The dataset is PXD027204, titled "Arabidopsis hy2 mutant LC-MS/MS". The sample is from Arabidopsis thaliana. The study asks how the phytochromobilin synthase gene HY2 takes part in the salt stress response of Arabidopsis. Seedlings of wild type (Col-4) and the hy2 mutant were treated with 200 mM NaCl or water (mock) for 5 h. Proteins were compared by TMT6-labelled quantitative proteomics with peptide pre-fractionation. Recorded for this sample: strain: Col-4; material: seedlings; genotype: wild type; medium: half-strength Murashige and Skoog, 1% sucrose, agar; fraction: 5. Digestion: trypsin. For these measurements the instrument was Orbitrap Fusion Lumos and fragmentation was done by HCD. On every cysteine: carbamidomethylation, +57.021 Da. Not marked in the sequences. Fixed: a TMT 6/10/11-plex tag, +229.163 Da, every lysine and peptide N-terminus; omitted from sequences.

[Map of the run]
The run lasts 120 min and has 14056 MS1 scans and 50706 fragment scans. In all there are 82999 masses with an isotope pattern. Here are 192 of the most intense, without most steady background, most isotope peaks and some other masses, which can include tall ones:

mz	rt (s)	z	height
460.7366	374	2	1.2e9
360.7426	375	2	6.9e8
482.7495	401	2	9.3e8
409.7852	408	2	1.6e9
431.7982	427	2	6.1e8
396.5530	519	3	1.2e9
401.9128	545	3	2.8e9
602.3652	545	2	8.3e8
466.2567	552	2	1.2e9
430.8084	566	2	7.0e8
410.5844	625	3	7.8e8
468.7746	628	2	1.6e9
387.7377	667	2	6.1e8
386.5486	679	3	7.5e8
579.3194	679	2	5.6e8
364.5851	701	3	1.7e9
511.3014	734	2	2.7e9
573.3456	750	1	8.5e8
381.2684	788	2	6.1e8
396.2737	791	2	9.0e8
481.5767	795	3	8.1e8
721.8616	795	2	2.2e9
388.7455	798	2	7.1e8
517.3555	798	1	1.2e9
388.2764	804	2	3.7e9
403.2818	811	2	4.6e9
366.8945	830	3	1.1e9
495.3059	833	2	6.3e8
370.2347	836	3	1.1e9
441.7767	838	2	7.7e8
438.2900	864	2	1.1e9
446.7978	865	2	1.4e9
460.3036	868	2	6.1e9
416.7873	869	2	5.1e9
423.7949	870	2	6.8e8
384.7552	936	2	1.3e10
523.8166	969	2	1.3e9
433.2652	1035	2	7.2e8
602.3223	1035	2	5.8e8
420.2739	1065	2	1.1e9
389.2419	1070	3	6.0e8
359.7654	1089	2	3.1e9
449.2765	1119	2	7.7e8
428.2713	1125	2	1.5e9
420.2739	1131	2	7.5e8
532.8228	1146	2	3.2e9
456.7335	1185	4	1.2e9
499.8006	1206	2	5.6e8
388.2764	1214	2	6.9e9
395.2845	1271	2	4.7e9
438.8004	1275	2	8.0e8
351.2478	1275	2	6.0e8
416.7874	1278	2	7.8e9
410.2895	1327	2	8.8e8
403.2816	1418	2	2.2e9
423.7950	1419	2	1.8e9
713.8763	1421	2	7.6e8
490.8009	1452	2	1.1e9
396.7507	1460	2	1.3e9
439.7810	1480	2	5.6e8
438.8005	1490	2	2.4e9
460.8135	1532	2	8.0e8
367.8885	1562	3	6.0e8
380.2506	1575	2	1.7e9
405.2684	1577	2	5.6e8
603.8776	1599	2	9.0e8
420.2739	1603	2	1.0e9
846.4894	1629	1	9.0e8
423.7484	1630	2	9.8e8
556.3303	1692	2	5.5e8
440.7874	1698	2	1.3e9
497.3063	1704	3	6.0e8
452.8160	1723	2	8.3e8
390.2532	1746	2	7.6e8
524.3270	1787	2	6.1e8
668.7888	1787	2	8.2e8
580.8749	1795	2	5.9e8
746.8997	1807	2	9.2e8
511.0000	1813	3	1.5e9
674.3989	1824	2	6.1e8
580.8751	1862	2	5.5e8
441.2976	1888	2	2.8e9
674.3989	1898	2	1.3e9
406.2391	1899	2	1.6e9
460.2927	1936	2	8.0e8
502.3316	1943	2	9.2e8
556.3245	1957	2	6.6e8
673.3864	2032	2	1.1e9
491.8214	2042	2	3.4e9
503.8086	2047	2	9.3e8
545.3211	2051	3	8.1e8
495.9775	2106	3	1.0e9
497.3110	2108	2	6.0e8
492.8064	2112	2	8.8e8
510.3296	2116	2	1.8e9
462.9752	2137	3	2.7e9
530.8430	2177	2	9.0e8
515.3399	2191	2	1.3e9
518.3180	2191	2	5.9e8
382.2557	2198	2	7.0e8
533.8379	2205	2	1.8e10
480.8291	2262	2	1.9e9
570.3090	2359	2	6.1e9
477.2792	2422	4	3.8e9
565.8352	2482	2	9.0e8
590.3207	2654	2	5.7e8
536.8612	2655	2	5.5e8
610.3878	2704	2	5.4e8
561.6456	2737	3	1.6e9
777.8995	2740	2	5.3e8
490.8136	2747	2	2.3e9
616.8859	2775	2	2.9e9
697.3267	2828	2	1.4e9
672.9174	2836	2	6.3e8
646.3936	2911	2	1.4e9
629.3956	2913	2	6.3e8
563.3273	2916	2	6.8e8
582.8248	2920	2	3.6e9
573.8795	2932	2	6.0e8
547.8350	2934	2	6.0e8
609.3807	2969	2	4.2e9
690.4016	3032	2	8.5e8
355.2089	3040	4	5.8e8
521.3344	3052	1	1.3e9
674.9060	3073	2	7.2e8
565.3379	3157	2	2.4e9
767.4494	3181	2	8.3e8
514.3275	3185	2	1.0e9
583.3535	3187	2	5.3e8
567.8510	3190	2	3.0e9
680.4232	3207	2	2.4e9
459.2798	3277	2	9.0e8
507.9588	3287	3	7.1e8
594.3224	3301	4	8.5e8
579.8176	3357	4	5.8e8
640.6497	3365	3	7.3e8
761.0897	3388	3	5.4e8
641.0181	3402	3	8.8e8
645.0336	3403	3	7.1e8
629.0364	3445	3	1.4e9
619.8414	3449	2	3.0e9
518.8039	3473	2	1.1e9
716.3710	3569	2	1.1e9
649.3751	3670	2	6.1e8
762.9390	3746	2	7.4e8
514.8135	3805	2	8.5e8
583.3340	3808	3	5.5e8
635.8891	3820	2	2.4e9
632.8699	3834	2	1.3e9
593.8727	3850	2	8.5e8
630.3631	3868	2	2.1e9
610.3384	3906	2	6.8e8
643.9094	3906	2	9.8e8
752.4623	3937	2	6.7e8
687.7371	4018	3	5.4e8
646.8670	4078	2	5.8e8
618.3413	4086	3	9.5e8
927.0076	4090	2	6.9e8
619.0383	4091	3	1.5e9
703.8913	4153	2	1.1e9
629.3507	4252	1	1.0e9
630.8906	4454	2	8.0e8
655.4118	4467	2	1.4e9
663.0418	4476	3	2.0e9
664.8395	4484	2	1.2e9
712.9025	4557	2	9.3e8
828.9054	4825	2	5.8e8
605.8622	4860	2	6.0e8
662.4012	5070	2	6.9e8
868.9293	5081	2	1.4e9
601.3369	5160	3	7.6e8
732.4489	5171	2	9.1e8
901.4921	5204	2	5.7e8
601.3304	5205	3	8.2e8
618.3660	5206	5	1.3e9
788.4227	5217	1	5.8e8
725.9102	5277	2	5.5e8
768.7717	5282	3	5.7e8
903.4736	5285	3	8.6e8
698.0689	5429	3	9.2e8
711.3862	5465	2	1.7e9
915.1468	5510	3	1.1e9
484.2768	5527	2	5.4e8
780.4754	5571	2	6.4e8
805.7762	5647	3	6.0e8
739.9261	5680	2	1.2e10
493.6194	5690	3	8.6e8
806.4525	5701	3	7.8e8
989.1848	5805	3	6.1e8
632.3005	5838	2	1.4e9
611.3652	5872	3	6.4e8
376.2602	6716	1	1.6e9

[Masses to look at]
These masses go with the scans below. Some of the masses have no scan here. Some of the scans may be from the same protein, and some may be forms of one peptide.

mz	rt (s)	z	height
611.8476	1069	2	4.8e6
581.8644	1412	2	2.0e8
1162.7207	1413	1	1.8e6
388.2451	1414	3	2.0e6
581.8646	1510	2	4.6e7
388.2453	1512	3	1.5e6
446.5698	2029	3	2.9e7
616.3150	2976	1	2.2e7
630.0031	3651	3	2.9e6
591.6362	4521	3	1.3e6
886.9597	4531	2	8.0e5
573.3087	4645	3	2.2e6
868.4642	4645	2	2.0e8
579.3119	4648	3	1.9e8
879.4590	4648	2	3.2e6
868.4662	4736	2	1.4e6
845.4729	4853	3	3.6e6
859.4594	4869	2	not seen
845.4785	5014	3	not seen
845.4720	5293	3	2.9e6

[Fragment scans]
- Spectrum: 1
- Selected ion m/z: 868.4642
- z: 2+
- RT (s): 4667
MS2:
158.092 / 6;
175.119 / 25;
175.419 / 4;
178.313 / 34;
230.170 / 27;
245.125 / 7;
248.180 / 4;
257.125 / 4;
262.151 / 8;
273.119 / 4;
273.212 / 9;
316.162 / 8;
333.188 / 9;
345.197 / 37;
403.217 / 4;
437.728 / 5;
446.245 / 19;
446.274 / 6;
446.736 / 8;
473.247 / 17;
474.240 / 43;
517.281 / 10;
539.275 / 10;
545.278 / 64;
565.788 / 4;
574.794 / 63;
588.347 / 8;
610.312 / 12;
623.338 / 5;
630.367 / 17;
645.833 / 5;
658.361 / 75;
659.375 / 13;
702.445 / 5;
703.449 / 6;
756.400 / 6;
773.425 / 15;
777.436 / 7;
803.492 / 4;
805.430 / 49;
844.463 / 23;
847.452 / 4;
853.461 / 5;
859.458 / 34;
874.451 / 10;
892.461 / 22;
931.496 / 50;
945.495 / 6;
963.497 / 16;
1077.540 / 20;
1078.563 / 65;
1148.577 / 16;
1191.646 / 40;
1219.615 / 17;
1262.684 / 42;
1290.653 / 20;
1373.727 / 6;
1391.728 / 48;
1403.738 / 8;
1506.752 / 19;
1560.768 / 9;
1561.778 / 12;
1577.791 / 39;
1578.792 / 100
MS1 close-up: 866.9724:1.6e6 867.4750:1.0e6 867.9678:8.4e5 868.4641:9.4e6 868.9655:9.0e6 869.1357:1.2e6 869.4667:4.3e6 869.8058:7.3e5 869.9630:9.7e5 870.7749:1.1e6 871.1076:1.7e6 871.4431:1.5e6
Peak identities:
175.119: y1 +R
262.151: y2 +S
333.188: y3 +A
446.274: y4 +L
588.347: y6 +AA
773.425: y8 +NA
844.463: y9 +A
931.496: y10 +S
1078.563: y11 +F
1191.646: y12 +L
1262.684: y13 +A
1391.728: y14 +E
345.197: b1 +D
474.240: b2 +E
545.278: b3 +A
658.361: b4 +L
805.430: b5 +F
892.461: b6 +S
963.497: b7 +A
1077.540: b8 +N
1148.577: b9 +A
1219.615: b10 +A
1290.653: b11 +A
1403.738: b12 +L
158.092: y1-NH3
245.125: y2-NH3
316.162: y3-NH3
756.400: y8-NH3
623.338: y13-NH3^2+
1373.727: y14-H2O
874.451: b6-H2O
945.495: b7-H2O
446.245: a2
517.281: a3
630.367: a4
777.436: a5
859.458: p-H2O^2+
257.125: int. ANA
273.119: int. SAN
230.170: tag ion
Interpretation: DEALFSANAAALASR (prob. 99%)
Protein: 5-methyltetrahydropteroyltriglutamate--homocysteine methyltransferase 1 (MS1, O50008)

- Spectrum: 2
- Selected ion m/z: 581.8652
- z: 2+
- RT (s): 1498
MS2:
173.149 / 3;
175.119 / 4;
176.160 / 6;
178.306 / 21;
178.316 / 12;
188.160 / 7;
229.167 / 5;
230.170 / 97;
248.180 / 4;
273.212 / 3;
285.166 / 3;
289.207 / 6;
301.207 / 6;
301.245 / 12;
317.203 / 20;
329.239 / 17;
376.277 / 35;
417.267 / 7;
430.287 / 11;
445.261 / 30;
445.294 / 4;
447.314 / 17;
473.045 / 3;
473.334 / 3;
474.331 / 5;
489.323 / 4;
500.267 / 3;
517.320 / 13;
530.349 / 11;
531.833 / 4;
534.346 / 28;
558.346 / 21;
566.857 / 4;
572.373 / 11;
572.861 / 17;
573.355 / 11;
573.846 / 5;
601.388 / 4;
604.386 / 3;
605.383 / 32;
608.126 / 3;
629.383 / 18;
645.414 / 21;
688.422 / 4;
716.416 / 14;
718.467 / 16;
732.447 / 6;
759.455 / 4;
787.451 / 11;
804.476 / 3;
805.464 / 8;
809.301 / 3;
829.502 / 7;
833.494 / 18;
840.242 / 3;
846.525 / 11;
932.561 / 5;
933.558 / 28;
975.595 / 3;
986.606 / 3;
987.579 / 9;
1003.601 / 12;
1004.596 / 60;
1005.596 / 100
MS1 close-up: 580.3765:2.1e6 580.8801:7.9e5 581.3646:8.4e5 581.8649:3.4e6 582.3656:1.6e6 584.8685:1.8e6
Peak identities:
376.277: y1 +K
447.314: y2 +A
534.346: y3 +S
605.383: y4 +A
718.467: y5 +L
846.525: y6 +Q
317.203: b1 +S
445.261: b2 +Q
558.346: b3 +L
629.383: b4 +A
716.416: b5 +S
787.451: b6 +A
430.287: y2-NH3
517.320: y3-NH3
829.502: y6-NH3
289.207: a1
417.267: a2
530.349: a3
601.388: a4
688.422: a5
759.455: a6
572.861: p-H2O^2+
573.355: p-NH3^2+
230.170: tag ion
Interpretation: SQLASAK (prob. 99%)
Protein: 5-methyltetrahydropteroyltriglutamate--homocysteine methyltransferase 1 (MS1, O50008)

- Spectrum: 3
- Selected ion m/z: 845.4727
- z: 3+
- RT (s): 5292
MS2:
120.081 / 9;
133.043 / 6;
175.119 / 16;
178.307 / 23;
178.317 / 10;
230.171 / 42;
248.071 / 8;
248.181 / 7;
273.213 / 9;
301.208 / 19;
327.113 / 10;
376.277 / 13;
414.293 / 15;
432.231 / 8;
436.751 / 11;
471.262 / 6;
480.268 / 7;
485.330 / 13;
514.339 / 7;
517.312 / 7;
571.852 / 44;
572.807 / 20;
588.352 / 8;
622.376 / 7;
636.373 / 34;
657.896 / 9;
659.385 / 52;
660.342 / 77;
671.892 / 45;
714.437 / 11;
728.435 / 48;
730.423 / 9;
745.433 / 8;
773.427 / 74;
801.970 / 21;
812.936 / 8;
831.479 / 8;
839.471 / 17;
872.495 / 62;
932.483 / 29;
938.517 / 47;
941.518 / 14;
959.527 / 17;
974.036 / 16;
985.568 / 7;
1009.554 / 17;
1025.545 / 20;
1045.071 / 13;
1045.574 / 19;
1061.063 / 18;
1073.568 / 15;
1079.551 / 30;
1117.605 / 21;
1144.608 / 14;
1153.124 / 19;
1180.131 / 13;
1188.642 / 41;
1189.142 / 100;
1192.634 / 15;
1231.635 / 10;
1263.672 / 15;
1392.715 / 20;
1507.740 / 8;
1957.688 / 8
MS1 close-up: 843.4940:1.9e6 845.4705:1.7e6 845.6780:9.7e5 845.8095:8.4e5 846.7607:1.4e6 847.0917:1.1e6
Peak identities:
175.119: y1 +R
517.312: y5
588.352: y6 +A
659.385: y7 +A
932.483: y10 +SAN[+0.9840]
1079.551: y11 +F
1192.634: y12 +L
1263.672: y13 +A
1392.715: y14 +E
1507.740: y15 +D
1025.545: y18^2+ +GQK
1061.063: y19^2+ +A
1117.605: y20^2+ +L
301.208: b1 +A
414.293: b2 +L
485.330: b3 +A
514.339: b6^2+ +GQK
571.852: b7^2+ +D
636.373: b8^2+ +E
671.892: b9^2+ +A
728.435: b10^2+ +L
801.970: b11^2+ +F
938.517: b14^2+ +SAN[+0.9840]
974.036: b15^2+ +A
1009.554: b16^2+ +A
1045.071: b17^2+ +A
872.495: b13-NH3^2+
273.213: a1
839.471: p-H2O^3+
120.081: Imm-F
230.171: tag ion
1045.574: b17^2+ isotope
Interpretation: ALAGQKDEALFSAN[+0.9840]AAALASR (prob. 80%)
Protein: 5-methyltetrahydropteroyltriglutamate--homocysteine methyltransferase 1 (MS1, O50008), if the peptide is right

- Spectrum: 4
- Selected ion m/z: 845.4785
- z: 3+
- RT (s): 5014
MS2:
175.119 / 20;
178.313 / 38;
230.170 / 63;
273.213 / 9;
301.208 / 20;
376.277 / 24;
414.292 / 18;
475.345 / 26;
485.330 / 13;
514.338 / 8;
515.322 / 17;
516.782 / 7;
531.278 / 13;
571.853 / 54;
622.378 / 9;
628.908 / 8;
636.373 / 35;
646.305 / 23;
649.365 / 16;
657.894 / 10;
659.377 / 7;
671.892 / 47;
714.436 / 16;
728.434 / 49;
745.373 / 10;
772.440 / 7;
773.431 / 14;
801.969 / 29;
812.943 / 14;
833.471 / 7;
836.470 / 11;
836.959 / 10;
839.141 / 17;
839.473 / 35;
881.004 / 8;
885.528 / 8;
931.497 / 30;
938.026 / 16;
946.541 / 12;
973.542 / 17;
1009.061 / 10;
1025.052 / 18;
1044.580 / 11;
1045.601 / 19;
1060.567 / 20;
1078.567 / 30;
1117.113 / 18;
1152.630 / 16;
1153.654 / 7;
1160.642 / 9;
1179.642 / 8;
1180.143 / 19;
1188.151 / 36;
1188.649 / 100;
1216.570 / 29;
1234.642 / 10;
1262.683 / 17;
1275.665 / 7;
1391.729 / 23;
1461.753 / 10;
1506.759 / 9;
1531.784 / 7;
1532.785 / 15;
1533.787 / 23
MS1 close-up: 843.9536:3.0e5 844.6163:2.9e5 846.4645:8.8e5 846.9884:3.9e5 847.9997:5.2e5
Peak identities:
175.119: y1 +R
773.431: y8
931.497: y10 +SA
1078.567: y11 +F
1262.683: y13 +AL
1391.729: y14 +E
1506.759: y15 +D
1025.052: y18^2+ +GQK
1060.567: y19^2+ +A
1117.113: y20^2+ +L
301.208: b1 +A
414.292: b2 +L
485.330: b3 +A
514.338: b6^2+ +GQK
571.853: b7^2+ +D
636.373: b8^2+ +E
671.892: b9^2+ +A
728.434: b10^2+ +L
801.969: b11^2+ +F
881.004: b13^2+ +SA
938.026: b14^2+ +N
973.542: b15^2+ +A
1009.061: b16^2+ +A
1044.580: b17^2+ +A
531.278: y11-NH3^2+
745.373: y15-NH3^2+
273.213: a1
839.141: p-H2O^3+
839.473: p-NH3^3+
230.170: tag ion
Interpretation: ALAGQKDEALFSANAAALASR selected as M+1 (prob. 99%)
Protein: 5-methyltetrahydropteroyltriglutamate--homocysteine methyltransferase 1 (MS1, O50008)

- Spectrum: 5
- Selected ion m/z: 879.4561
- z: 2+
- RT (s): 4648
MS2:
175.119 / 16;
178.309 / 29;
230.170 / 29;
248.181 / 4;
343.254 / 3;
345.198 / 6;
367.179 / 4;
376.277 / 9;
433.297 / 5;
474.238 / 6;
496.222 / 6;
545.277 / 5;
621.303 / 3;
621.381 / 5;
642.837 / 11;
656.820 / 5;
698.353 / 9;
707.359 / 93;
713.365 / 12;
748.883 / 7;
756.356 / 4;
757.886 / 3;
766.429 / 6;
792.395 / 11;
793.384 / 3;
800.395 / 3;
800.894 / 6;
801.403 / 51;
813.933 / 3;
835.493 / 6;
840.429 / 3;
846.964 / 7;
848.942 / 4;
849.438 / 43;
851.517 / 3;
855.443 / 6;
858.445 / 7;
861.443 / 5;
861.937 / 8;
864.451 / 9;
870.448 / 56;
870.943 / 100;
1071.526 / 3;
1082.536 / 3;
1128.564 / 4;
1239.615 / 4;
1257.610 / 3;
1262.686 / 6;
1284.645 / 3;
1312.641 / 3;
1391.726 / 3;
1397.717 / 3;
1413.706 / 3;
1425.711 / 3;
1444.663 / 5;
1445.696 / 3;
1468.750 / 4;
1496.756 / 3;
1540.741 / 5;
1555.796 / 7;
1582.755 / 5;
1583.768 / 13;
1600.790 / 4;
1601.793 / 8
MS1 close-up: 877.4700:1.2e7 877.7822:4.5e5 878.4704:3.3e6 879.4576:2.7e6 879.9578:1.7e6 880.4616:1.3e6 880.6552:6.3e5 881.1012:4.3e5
Peak identities: -
Interpretation: no reliable match

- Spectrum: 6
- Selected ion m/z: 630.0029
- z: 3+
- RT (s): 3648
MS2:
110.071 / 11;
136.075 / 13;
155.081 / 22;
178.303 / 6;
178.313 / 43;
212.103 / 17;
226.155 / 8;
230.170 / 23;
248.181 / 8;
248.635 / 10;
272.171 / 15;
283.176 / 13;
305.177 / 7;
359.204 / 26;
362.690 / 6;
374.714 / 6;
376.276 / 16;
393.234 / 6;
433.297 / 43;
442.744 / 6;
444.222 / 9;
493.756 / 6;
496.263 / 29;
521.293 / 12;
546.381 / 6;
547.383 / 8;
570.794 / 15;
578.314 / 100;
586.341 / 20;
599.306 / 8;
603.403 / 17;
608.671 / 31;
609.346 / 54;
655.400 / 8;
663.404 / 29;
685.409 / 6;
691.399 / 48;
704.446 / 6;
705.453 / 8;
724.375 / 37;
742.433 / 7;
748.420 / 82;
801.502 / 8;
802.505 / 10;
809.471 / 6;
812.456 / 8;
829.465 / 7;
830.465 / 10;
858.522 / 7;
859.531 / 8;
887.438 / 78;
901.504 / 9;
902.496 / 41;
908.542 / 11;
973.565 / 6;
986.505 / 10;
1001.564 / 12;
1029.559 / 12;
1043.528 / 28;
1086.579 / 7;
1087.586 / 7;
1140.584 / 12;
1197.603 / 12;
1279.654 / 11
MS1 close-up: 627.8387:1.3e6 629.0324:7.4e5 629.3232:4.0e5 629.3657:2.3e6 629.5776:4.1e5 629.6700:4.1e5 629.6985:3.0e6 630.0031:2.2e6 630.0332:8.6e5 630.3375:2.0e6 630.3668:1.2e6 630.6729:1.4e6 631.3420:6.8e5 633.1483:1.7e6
Peak identities:
272.171: y2 +PR
359.204: y3 +S
496.263: y4 +H
248.635: y4^2+
609.346: y5 +I
305.177: y5^2+
724.375: y6 +D
362.690: y6^2+
887.438: y7 +Y
444.222: y7^2+
986.505: y8 +V
493.756: y8^2+
1043.528: y9 +G
1140.584: y10 +P
570.794: y10^2+
1197.603: y11 +G
599.306: y11^2+
393.234: b1 +Y
521.293: b3 +GA
578.314: b4 +G
691.399: b5 +I
748.420: b6 +G
902.496: b8 +PG
1001.564: b9 +V
1279.654: b11 +YD
663.404: a5
973.565: a9
155.081: int. GP
212.103: int. GPG
110.071: Imm-H
136.075: Imm-Y
230.170: tag ion
Interpretation: YGAGIGPGVYDIHSPR (prob. 99%)
Protein: 5-methyltetrahydropteroyltriglutamate--homocysteine methyltransferase 1 (MS1, O50008) (or a close relative)
Probably co-isolated: LGANVGSAQGPTGLGK, charge 3, m/z 629.04; its peaks: y1 376.276, y2 433.297, y3 546.381, y4 603.403, y5 704.446, y6 801.502, y7 858.522

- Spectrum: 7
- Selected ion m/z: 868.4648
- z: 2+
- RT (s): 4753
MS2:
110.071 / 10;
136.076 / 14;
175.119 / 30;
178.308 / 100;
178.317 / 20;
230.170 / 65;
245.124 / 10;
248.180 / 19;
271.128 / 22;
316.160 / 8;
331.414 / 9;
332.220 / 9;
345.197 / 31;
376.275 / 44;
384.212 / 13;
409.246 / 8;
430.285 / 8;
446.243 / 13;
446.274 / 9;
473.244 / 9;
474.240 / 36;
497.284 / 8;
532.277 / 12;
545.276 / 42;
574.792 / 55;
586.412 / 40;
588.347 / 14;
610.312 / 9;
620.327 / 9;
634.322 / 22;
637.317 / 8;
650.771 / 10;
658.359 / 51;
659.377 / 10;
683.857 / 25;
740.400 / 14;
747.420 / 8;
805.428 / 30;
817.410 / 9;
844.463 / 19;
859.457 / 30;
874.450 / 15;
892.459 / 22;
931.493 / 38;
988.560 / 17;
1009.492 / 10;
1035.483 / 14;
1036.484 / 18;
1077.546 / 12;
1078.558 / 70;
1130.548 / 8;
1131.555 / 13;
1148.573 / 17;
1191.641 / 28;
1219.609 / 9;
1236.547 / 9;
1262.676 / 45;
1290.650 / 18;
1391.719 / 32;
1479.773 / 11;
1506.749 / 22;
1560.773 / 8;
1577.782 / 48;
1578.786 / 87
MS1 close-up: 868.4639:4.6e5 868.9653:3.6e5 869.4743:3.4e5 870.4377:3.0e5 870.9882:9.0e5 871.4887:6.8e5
The same precursor as scan 1. Recurring here: that scan's y4, y6, y9, y10, y11, y12, y13 and y14.
Peak identities:
175.119: y1 +R
446.274: y4 +LAS
588.347: y6 +AA
659.377: y7 +A
844.463: y9 +AN
931.493: y10 +S
1078.558: y11 +F
1191.641: y12 +L
1262.676: y13 +A
1391.719: y14 +E
345.197: b1 +D
474.240: b2 +E
545.276: b3 +A
658.359: b4 +L
805.428: b5 +F
892.459: b6 +S
1077.546: b8 +AN
1148.573: b9 +A
1219.609: b10 +A
1290.650: b11 +A
245.124: y2-NH3
316.160: y3-NH3
874.450: b6-H2O
1131.555: b9-NH3
446.243: a2
859.457: p-H2O^2+
230.170: tag ion
Interpretation: DEALFSANAAALASR (prob. 99%)
Protein: 5-methyltetrahydropteroyltriglutamate--homocysteine methyltransferase 1 (MS1, O50008)

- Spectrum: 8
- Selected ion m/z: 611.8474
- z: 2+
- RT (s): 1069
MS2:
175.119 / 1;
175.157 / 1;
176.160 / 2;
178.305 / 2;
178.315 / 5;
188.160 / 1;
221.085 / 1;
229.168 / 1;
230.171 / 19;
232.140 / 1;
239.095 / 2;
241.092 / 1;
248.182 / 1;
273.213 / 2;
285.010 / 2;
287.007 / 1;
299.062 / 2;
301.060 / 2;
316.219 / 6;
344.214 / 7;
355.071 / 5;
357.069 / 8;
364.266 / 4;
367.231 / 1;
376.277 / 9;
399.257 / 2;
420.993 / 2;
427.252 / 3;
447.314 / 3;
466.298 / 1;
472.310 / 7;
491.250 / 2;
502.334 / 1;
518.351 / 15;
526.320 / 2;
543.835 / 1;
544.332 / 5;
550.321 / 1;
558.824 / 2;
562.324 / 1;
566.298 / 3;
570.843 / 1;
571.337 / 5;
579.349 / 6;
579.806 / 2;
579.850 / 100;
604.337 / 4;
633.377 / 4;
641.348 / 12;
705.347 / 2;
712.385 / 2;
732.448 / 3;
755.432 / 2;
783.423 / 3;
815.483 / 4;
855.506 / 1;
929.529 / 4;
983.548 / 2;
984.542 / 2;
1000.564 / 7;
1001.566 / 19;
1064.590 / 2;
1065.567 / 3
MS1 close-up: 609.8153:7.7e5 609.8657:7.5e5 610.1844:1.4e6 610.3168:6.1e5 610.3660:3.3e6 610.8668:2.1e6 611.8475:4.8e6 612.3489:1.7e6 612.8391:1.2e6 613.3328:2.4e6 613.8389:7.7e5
Peak identities:
376.277: y1 +K
447.314: y2 +A
518.351: y3 +A
633.377: y4 +D
732.448: y5 +V
344.214: b1 +N
491.250: b2 +M[+15.9949]
705.347: b4 +VD
815.483: y6-CH4SO
427.252: b2-CH4SO
526.320: b3-CH4SO
641.348: b4-CH4SO
712.385: b5-CH4SO
783.423: b6-CH4SO
316.219: a1
562.324: a3
579.850: p-CH4SO^2+
230.171: tag ion
Interpretation: NM[+15.9949]VDAAK (prob. 99%)
Protein: 5-methyltetrahydropteroyltriglutamate--homocysteine methyltransferase 1 (MS1, O50008)

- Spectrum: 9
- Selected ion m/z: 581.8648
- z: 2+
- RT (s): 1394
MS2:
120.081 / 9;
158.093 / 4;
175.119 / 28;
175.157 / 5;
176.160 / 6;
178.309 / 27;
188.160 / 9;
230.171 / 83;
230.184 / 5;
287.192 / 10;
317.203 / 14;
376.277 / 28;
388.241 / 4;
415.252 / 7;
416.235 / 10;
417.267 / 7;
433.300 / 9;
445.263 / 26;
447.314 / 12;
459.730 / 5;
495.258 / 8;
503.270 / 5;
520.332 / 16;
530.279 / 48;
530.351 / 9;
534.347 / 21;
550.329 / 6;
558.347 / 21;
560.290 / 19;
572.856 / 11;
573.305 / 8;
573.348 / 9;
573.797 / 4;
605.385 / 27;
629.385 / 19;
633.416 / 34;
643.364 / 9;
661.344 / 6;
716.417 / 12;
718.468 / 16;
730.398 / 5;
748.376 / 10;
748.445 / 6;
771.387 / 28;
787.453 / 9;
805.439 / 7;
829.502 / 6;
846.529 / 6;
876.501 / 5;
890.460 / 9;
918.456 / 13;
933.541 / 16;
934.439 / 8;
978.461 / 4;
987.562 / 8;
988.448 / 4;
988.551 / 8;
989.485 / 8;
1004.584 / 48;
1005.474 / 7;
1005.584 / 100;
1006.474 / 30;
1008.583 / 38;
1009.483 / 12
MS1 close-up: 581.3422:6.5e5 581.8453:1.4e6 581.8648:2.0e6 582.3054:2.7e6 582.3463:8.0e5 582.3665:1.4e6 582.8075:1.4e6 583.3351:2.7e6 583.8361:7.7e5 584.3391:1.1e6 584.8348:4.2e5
The same precursor as scan 2, but 2 min earlier. Recurring here: scan 2's b5, b6, y1, y2, y3, y4, y5 and y6.
Peak identities:
376.277: y1 +K
447.314: y2 +A
534.347: y3 +S
605.385: y4 +A
718.468: y5 +L
846.529: y6 +Q
317.203: b1 +S
445.263: b2 +Q
558.347: b3 +L
629.385: b4 +A
716.417: b5 +S
787.453: b6 +A
829.502: y6-NH3
415.252: y6-NH3^2+
417.267: a2
530.351: a3
572.856: p-H2O^2+
573.348: p-NH3^2+
230.171: tag ion
Interpretation: SQLASAK (prob. 99%)
Protein: 5-methyltetrahydropteroyltriglutamate--homocysteine methyltransferase 1 (MS1, O50008)
Probably co-isolated: GQDLSGK, charge 2, m/z 581.85; its peaks: y2 433.300, y3 520.332, b3 530.279, y4 633.416, b4 643.364, b5 730.398, y5 748.445, y6 876.501

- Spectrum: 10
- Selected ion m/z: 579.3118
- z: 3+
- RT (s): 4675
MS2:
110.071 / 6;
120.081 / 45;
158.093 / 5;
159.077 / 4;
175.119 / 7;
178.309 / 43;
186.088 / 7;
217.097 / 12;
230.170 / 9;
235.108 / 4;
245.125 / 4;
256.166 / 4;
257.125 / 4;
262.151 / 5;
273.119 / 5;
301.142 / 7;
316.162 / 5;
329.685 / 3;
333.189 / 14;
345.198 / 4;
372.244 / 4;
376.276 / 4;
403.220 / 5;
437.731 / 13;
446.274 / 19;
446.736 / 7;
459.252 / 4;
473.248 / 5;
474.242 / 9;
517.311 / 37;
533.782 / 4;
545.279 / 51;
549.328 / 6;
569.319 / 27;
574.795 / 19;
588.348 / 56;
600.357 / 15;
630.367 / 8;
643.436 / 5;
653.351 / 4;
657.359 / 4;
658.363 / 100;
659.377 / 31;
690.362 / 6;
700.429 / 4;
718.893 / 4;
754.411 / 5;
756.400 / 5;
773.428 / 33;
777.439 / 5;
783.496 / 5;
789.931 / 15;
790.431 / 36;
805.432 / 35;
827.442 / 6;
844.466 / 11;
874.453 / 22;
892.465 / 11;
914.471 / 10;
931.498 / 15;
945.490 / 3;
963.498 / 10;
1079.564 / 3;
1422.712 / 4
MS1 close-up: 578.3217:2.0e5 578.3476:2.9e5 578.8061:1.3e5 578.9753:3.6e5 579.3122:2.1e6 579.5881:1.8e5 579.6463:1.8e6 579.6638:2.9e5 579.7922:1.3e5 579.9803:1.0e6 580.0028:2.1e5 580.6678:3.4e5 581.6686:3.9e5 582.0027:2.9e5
Same neutral mass as scan 1, in a different charge state and at about the same time. Recurring here: that scan's y1, y2, y3, y4, y6, y8, y9 and y10.
Peak identities:
175.119: y1 +R
262.151: y2 +S
333.189: y3 +A
446.274: y4 +L
517.311: y5 +A
588.348: y6 +A
773.428: y8 +NA
844.466: y9 +A
931.498: y10 +S
345.198: b1 +D
474.242: b2 +E
545.279: b3 +A
658.363: b4 +L
805.432: b5 +F
892.465: b6 +S
963.498: b7 +A
158.093: y1-NH3
245.125: y2-NH3
316.162: y3-NH3
756.400: y8-NH3
827.442: y9-NH3
914.471: y10-NH3
874.453: b6-H2O
945.490: b7-H2O
630.367: a4
777.439: a5
159.077: int. SA
186.088: int. AN
217.097: int. FS-H2O
235.108: int. FS
256.166: int. AAL
257.125: int. ANA
273.119: int. SAN
120.081: Imm-F
230.170: tag ion
Interpretation: DEALFSANAAALASR (prob. 99%)
Protein: 5-methyltetrahydropteroyltriglutamate--homocysteine methyltransferase 1 (MS1, O50008)

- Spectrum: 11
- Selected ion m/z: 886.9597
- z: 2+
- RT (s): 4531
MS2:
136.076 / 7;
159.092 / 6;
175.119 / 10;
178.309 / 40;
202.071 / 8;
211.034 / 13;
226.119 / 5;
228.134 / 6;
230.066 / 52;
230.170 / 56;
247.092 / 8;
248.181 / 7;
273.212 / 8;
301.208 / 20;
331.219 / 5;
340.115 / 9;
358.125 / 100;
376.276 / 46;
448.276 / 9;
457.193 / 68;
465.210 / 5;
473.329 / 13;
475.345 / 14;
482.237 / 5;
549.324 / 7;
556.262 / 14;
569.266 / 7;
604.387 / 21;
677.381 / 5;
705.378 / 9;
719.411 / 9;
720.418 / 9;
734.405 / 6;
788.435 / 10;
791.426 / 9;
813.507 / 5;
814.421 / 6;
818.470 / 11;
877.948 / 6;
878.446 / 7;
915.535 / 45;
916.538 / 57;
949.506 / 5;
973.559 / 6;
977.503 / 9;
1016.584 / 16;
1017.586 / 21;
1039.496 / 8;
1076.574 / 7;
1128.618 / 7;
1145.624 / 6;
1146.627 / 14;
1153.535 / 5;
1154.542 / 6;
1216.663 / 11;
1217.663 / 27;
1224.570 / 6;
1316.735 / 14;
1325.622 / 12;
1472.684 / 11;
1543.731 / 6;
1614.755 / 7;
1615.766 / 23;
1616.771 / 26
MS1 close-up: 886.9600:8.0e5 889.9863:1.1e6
Peak identities:
175.119: y1 +R
482.237: y4 +YGS
569.266: y5 +S
1039.496: y9
1153.535: y10 +N
1224.570: y11 +A
1325.622: y12 +T
1472.684: y13 +F
301.208: b1 +A
448.276: b2 +F
549.324: b3 +T
734.405: b5 +AN
791.426: b6 +G
977.503: b7 +W
1076.574: b8 +V
465.210: y4-NH3
273.212: a1
949.506: a7
877.948: p-H2O^2+
136.076: Imm-Y
159.092: Imm-W
230.170: tag ion
878.446: p-H2O^2+ isotope
1154.542: y10 isotope
Interpretation: AFTANGWVQSYGSR (prob. 90%)
Protein: 5-methyltetrahydropteroyltriglutamate--homocysteine methyltransferase 1 (MS1, O50008) (or a close relative)

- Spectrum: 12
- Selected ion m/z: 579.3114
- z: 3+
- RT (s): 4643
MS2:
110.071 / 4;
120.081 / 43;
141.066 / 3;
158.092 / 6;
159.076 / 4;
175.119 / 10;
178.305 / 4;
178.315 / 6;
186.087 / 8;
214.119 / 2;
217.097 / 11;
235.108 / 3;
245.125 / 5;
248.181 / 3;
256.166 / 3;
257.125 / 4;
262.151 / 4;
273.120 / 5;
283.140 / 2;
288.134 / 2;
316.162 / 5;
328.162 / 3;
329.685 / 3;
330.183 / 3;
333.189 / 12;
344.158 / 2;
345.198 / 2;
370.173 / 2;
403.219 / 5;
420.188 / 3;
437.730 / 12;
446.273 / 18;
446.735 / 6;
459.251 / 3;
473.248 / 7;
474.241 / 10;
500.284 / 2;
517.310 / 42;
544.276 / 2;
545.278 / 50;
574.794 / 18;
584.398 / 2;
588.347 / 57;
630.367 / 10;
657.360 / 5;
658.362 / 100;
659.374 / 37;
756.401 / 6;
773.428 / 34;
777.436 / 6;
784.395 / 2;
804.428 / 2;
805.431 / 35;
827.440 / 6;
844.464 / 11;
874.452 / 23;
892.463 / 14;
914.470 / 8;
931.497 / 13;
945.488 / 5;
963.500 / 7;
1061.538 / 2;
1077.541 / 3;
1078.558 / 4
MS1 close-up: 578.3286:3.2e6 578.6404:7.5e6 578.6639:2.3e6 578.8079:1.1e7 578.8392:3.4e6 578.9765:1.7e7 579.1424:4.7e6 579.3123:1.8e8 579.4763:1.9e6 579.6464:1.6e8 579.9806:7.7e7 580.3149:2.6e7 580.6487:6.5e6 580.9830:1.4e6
The same precursor as scan 10. Shared peaks include that scan's y2, y3, y4, y5, y6, y8, y9 and y10.
Peak identities:
175.119: y1 +R
262.151: y2 +S
333.189: y3 +A
446.273: y4 +L
517.310: y5 +A
588.347: y6 +A
773.428: y8 +NA
844.464: y9 +A
931.497: y10 +S
1078.558: y11 +F
345.198: b1 +D
474.241: b2 +E
545.278: b3 +A
658.362: b4 +L
805.431: b5 +F
892.463: b6 +S
963.500: b7 +A
1077.541: b8 +N
158.092: y1-NH3
245.125: y2-NH3
316.162: y3-NH3
500.284: y5-NH3
756.401: y8-NH3
827.440: y9-NH3
914.470: y10-NH3
1061.538: y11-NH3
874.452: b6-H2O
945.488: b7-H2O
630.367: a4
777.436: a5
141.066: int. SA-H2O
159.076: int. SA
186.087: int. AN
214.119: int. AAA
217.097: int. FS-H2O
235.108: int. FS
256.166: int. AAL
257.125: int. ANA
273.120: int. SAN
328.162: int. ANAA
344.158: int. SANA
420.188: int. FSAN
120.081: Imm-F
Interpretation: DEALFSANAAALASR (prob. 99%)
Protein: 5-methyltetrahydropteroyltriglutamate--homocysteine methyltransferase 1 (MS1, O50008)

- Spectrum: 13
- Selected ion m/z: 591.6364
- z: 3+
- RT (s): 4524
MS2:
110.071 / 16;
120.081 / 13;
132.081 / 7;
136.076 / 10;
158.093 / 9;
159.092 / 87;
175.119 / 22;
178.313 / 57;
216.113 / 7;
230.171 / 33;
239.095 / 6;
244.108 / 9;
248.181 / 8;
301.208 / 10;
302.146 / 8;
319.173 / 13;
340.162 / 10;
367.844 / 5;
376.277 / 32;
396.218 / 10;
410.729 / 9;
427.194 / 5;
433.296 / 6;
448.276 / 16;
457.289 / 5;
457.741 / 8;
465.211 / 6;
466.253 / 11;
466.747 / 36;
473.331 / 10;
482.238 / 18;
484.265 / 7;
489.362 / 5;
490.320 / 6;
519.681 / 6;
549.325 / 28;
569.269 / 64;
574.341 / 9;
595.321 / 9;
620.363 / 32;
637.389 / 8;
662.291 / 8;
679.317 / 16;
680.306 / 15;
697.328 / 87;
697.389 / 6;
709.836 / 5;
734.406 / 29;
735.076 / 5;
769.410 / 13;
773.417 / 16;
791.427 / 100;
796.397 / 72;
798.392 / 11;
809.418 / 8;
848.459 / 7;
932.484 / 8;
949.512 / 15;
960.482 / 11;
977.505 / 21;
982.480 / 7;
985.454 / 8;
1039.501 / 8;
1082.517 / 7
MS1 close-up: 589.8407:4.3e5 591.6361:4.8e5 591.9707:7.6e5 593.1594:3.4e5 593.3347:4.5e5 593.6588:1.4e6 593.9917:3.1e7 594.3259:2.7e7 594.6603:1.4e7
Same neutral mass as scan 11, at another charge and at about the same time. The peaks in common include that scan's b3, b5, b6, b7, y1, y4, y5 and y9.
Peak identities:
175.119: y1 +R
319.173: y3 +GS
482.238: y4 +Y
569.269: y5 +S
697.328: y6 +Q
796.397: y7 +V
982.480: y8 +W
1039.501: y9 +G
301.208: b1 +A
448.276: b2 +F
549.325: b3 +T
620.363: b4 +A
734.406: b5 +N
791.427: b6 +G
977.505: b7 +W
158.093: y1-NH3
302.146: y3-NH3
465.211: y4-NH3
679.317: y6-H2O
680.306: y6-NH3
340.162: y6-H2O^2+
773.417: b6-H2O
960.482: b7-NH3
949.512: a7
216.113: int. GW-CO
244.108: int. GW
120.081: Imm-F
136.076: Imm-Y
159.092: Imm-W
230.171: tag ion
Interpretation: AFTANGWVQSYGSR (prob. 99%)
Protein: 5-methyltetrahydropteroyltriglutamate--homocysteine methyltransferase 1 (MS1, O50008) (or a close relative)

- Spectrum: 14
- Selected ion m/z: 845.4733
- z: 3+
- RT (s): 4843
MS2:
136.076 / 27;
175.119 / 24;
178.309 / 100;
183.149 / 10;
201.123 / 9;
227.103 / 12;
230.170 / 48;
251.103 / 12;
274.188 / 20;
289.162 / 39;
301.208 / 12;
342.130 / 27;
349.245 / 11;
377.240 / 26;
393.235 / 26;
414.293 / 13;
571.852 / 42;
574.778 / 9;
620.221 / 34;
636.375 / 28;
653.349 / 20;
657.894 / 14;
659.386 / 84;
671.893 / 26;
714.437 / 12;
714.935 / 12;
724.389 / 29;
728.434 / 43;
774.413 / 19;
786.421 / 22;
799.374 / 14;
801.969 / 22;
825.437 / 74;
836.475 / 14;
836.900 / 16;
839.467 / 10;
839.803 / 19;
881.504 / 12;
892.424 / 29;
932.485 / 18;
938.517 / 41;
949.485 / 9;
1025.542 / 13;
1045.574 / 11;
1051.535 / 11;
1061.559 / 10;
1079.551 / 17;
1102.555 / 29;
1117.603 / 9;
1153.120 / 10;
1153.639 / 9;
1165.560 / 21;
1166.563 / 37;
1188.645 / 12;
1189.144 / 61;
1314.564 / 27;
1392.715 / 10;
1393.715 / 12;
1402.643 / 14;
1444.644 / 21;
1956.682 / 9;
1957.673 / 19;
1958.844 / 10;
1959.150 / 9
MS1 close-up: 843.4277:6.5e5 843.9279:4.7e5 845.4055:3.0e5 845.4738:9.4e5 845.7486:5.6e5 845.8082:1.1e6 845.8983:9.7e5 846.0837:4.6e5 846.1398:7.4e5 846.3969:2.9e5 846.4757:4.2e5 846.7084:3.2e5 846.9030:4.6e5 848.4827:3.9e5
Peak identities:
175.119: y1 +R
659.386: y7
774.413: y8 +N[+0.9840]
932.485: y10 +SA
1079.551: y11 +F
1392.715: y14 +EAL
1025.542: y18^2+
1117.603: y20^2+ +LA
301.208: b1 +A
414.293: b2 +L
571.852: b7^2+
636.375: b8^2+ +E
671.893: b9^2+ +A
728.434: b10^2+ +L
801.969: b11^2+ +F
938.517: b14^2+ +SAN[+0.9840]
836.475: b12-H2O^2+
839.467: p-H2O^3+
839.803: p-NH3^3+
230.170: tag ion
1393.715: y14 isotope
Interpretation: ALAGQKDEALFSAN[+0.9840]AAALASR (prob. 99%)
Protein: 5-methyltetrahydropteroyltriglutamate--homocysteine methyltransferase 1 (MS1, O50008)

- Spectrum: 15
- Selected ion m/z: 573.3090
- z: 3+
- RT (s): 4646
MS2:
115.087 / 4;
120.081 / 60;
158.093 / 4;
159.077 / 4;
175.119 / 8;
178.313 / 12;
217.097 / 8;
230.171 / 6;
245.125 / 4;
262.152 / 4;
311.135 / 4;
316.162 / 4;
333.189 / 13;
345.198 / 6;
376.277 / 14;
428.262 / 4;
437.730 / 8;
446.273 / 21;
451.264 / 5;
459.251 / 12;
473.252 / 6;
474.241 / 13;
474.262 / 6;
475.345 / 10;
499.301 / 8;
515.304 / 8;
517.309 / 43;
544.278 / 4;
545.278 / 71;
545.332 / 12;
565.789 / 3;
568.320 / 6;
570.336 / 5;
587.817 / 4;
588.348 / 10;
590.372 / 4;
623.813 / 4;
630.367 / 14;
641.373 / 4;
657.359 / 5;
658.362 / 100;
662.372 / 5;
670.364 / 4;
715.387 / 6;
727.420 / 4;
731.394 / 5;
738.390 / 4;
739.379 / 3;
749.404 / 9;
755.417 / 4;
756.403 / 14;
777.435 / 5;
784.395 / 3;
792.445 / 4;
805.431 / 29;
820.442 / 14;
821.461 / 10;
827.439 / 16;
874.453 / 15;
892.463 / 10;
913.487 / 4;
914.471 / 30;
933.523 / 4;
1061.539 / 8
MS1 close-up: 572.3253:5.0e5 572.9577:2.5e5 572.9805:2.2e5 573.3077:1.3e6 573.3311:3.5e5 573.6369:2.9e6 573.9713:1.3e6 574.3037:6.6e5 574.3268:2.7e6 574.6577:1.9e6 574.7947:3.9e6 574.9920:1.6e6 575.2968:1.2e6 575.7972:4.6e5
Compared with scan 12, the neutral mass is about 18.01 Da lighter. The peaks in common include scan 12's b4, b5, y1, y2, y3, y4, y5 and y6. Moved by the same mass: that scan's b6 to 874.453, y10 to 913.487.
Peak identities:
175.119: y1 +R
262.152: y2 +S
333.189: y3 +A
446.273: y4 +L
517.309: y5 +A
588.348: y6 +A
913.487: y10
345.198: b1 +D
474.241: b2 +E
545.278: b3 +A
658.362: b4 +L
805.431: b5 +F
874.453: b6 +S[-18.0106]
158.093: y1-NH3
245.125: y2-NH3
316.162: y3-NH3
428.262: y4-H2O
499.301: y5-H2O
570.336: y6-H2O
641.373: y7-H2O
755.417: y8-H2O
756.403: y8-NH3
827.439: y9-NH3
630.367: a4
777.435: a5
159.077: int. AS
217.097: int. FS[-18.0106]
120.081: Imm-F
230.171: tag ion
Interpretation: DEALFS[-18.0106]ANAAALASR (prob. 70%)
Protein: 5-methyltetrahydropteroyltriglutamate--homocysteine methyltransferase 1 (MS1, O50008), if the peptide is right

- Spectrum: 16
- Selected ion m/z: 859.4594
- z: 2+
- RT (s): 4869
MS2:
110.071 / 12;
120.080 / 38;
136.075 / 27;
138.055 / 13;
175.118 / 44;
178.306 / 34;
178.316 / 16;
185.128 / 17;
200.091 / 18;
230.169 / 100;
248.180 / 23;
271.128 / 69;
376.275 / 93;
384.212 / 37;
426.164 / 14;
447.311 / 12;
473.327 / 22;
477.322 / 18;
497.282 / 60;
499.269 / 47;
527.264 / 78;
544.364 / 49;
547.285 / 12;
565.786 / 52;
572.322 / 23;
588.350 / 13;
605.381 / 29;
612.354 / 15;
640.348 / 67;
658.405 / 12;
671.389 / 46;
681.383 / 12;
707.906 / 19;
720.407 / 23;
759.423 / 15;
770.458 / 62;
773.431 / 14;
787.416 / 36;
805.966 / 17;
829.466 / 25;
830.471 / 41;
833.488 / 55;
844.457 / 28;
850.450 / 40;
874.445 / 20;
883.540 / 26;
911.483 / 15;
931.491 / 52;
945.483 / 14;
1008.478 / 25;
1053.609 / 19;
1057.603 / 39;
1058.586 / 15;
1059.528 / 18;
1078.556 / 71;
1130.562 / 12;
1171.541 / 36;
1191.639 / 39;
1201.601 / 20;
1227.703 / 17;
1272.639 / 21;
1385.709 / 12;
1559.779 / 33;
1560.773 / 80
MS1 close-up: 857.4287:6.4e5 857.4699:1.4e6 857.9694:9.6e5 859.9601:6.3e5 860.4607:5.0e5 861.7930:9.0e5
Compared with scan 12, the neutral mass is about 18.01 Da lighter. Recurring here: scan 12's y1, y6, y9, y10 and y11. Moved by the same mass: that scan's b3 to 527.264, b4 to 640.348, b5 to 787.416, b6 to 874.445, b7 to 945.483.
Peak identities:
175.118: y1 +R
588.350: y6
844.457: y9 +ANA
931.491: y10 +S
1078.556: y11 +F
1191.639: y12 +L
527.264: b3 +D[-18.0106]EA
640.348: b4 +L
787.416: b5 +F
874.445: b6 +S
945.483: b7 +A
1059.528: b8 +N
1130.562: b9 +A
1201.601: b10 +A
1272.639: b11 +A
1385.709: b12 +L
499.269: a3
612.354: a4
759.423: a5
850.450: p-H2O^2+
120.080: Imm-F
230.169: tag ion
Interpretation: D[-18.0106]EALFSANAAALASR (prob. 75%) / DE[-18.0106]ALFSANAAALASR (prob. 15%)
Protein: 5-methyltetrahydropteroyltriglutamate--homocysteine methyltransferase 1 (MS1, O50008)

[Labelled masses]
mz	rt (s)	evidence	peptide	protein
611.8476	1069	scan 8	NM[+15.9949]VDAAK	MS1
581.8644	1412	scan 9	SQLASAK	MS1
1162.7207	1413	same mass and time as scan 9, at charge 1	SQLASAK	MS1
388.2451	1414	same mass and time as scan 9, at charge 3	SQLASAK	MS1
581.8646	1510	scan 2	SQLASAK	MS1
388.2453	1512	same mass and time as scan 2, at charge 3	SQLASAK	MS1
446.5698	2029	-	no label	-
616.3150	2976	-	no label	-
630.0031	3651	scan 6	YGAGIGPGVYDIHSPR	MS1 (or a close relative)
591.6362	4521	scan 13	AFTANGWVQSYGSR	MS1 (or a close relative)
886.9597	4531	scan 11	AFTANGWVQSYGSR	MS1 (or a close relative)
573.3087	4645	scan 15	DEALFS[-18.0106]ANAAALASR (uncertain)	MS1, if the peptide is right
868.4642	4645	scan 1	DEALFSANAAALASR	MS1
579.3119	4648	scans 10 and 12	DEALFSANAAALASR	MS1
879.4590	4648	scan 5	no label	-
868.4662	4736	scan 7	DEALFSANAAALASR	MS1
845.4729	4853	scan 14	ALAGQKDEALFSAN[+0.9840]AAALASR	MS1
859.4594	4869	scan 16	D[-18.0106]EALFSANAAALASR (site uncertain)	MS1
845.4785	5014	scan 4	ALAGQKDEALFSANAAALASR selected as M+1	MS1
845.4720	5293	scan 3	ALAGQKDEALFSAN[+0.9840]AAALASR (uncertain)	MS1, if the peptide is right

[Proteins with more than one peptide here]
- Scans 1, 2, 4, 6, 7, 8, 9, 10, 11, 12, 13, 14 and 16: 6 peptides of 5-methyltetrahydropteroyltriglutamate--homocysteine methyltransferase 1 (MS1, O50008). These scans cover residues 367-387, 508-521, 689-704, 749-755 and 759-765 of its 765 residues. 2 of the peptides could also come from a close relative. Scans 3 and 15 may belong here too.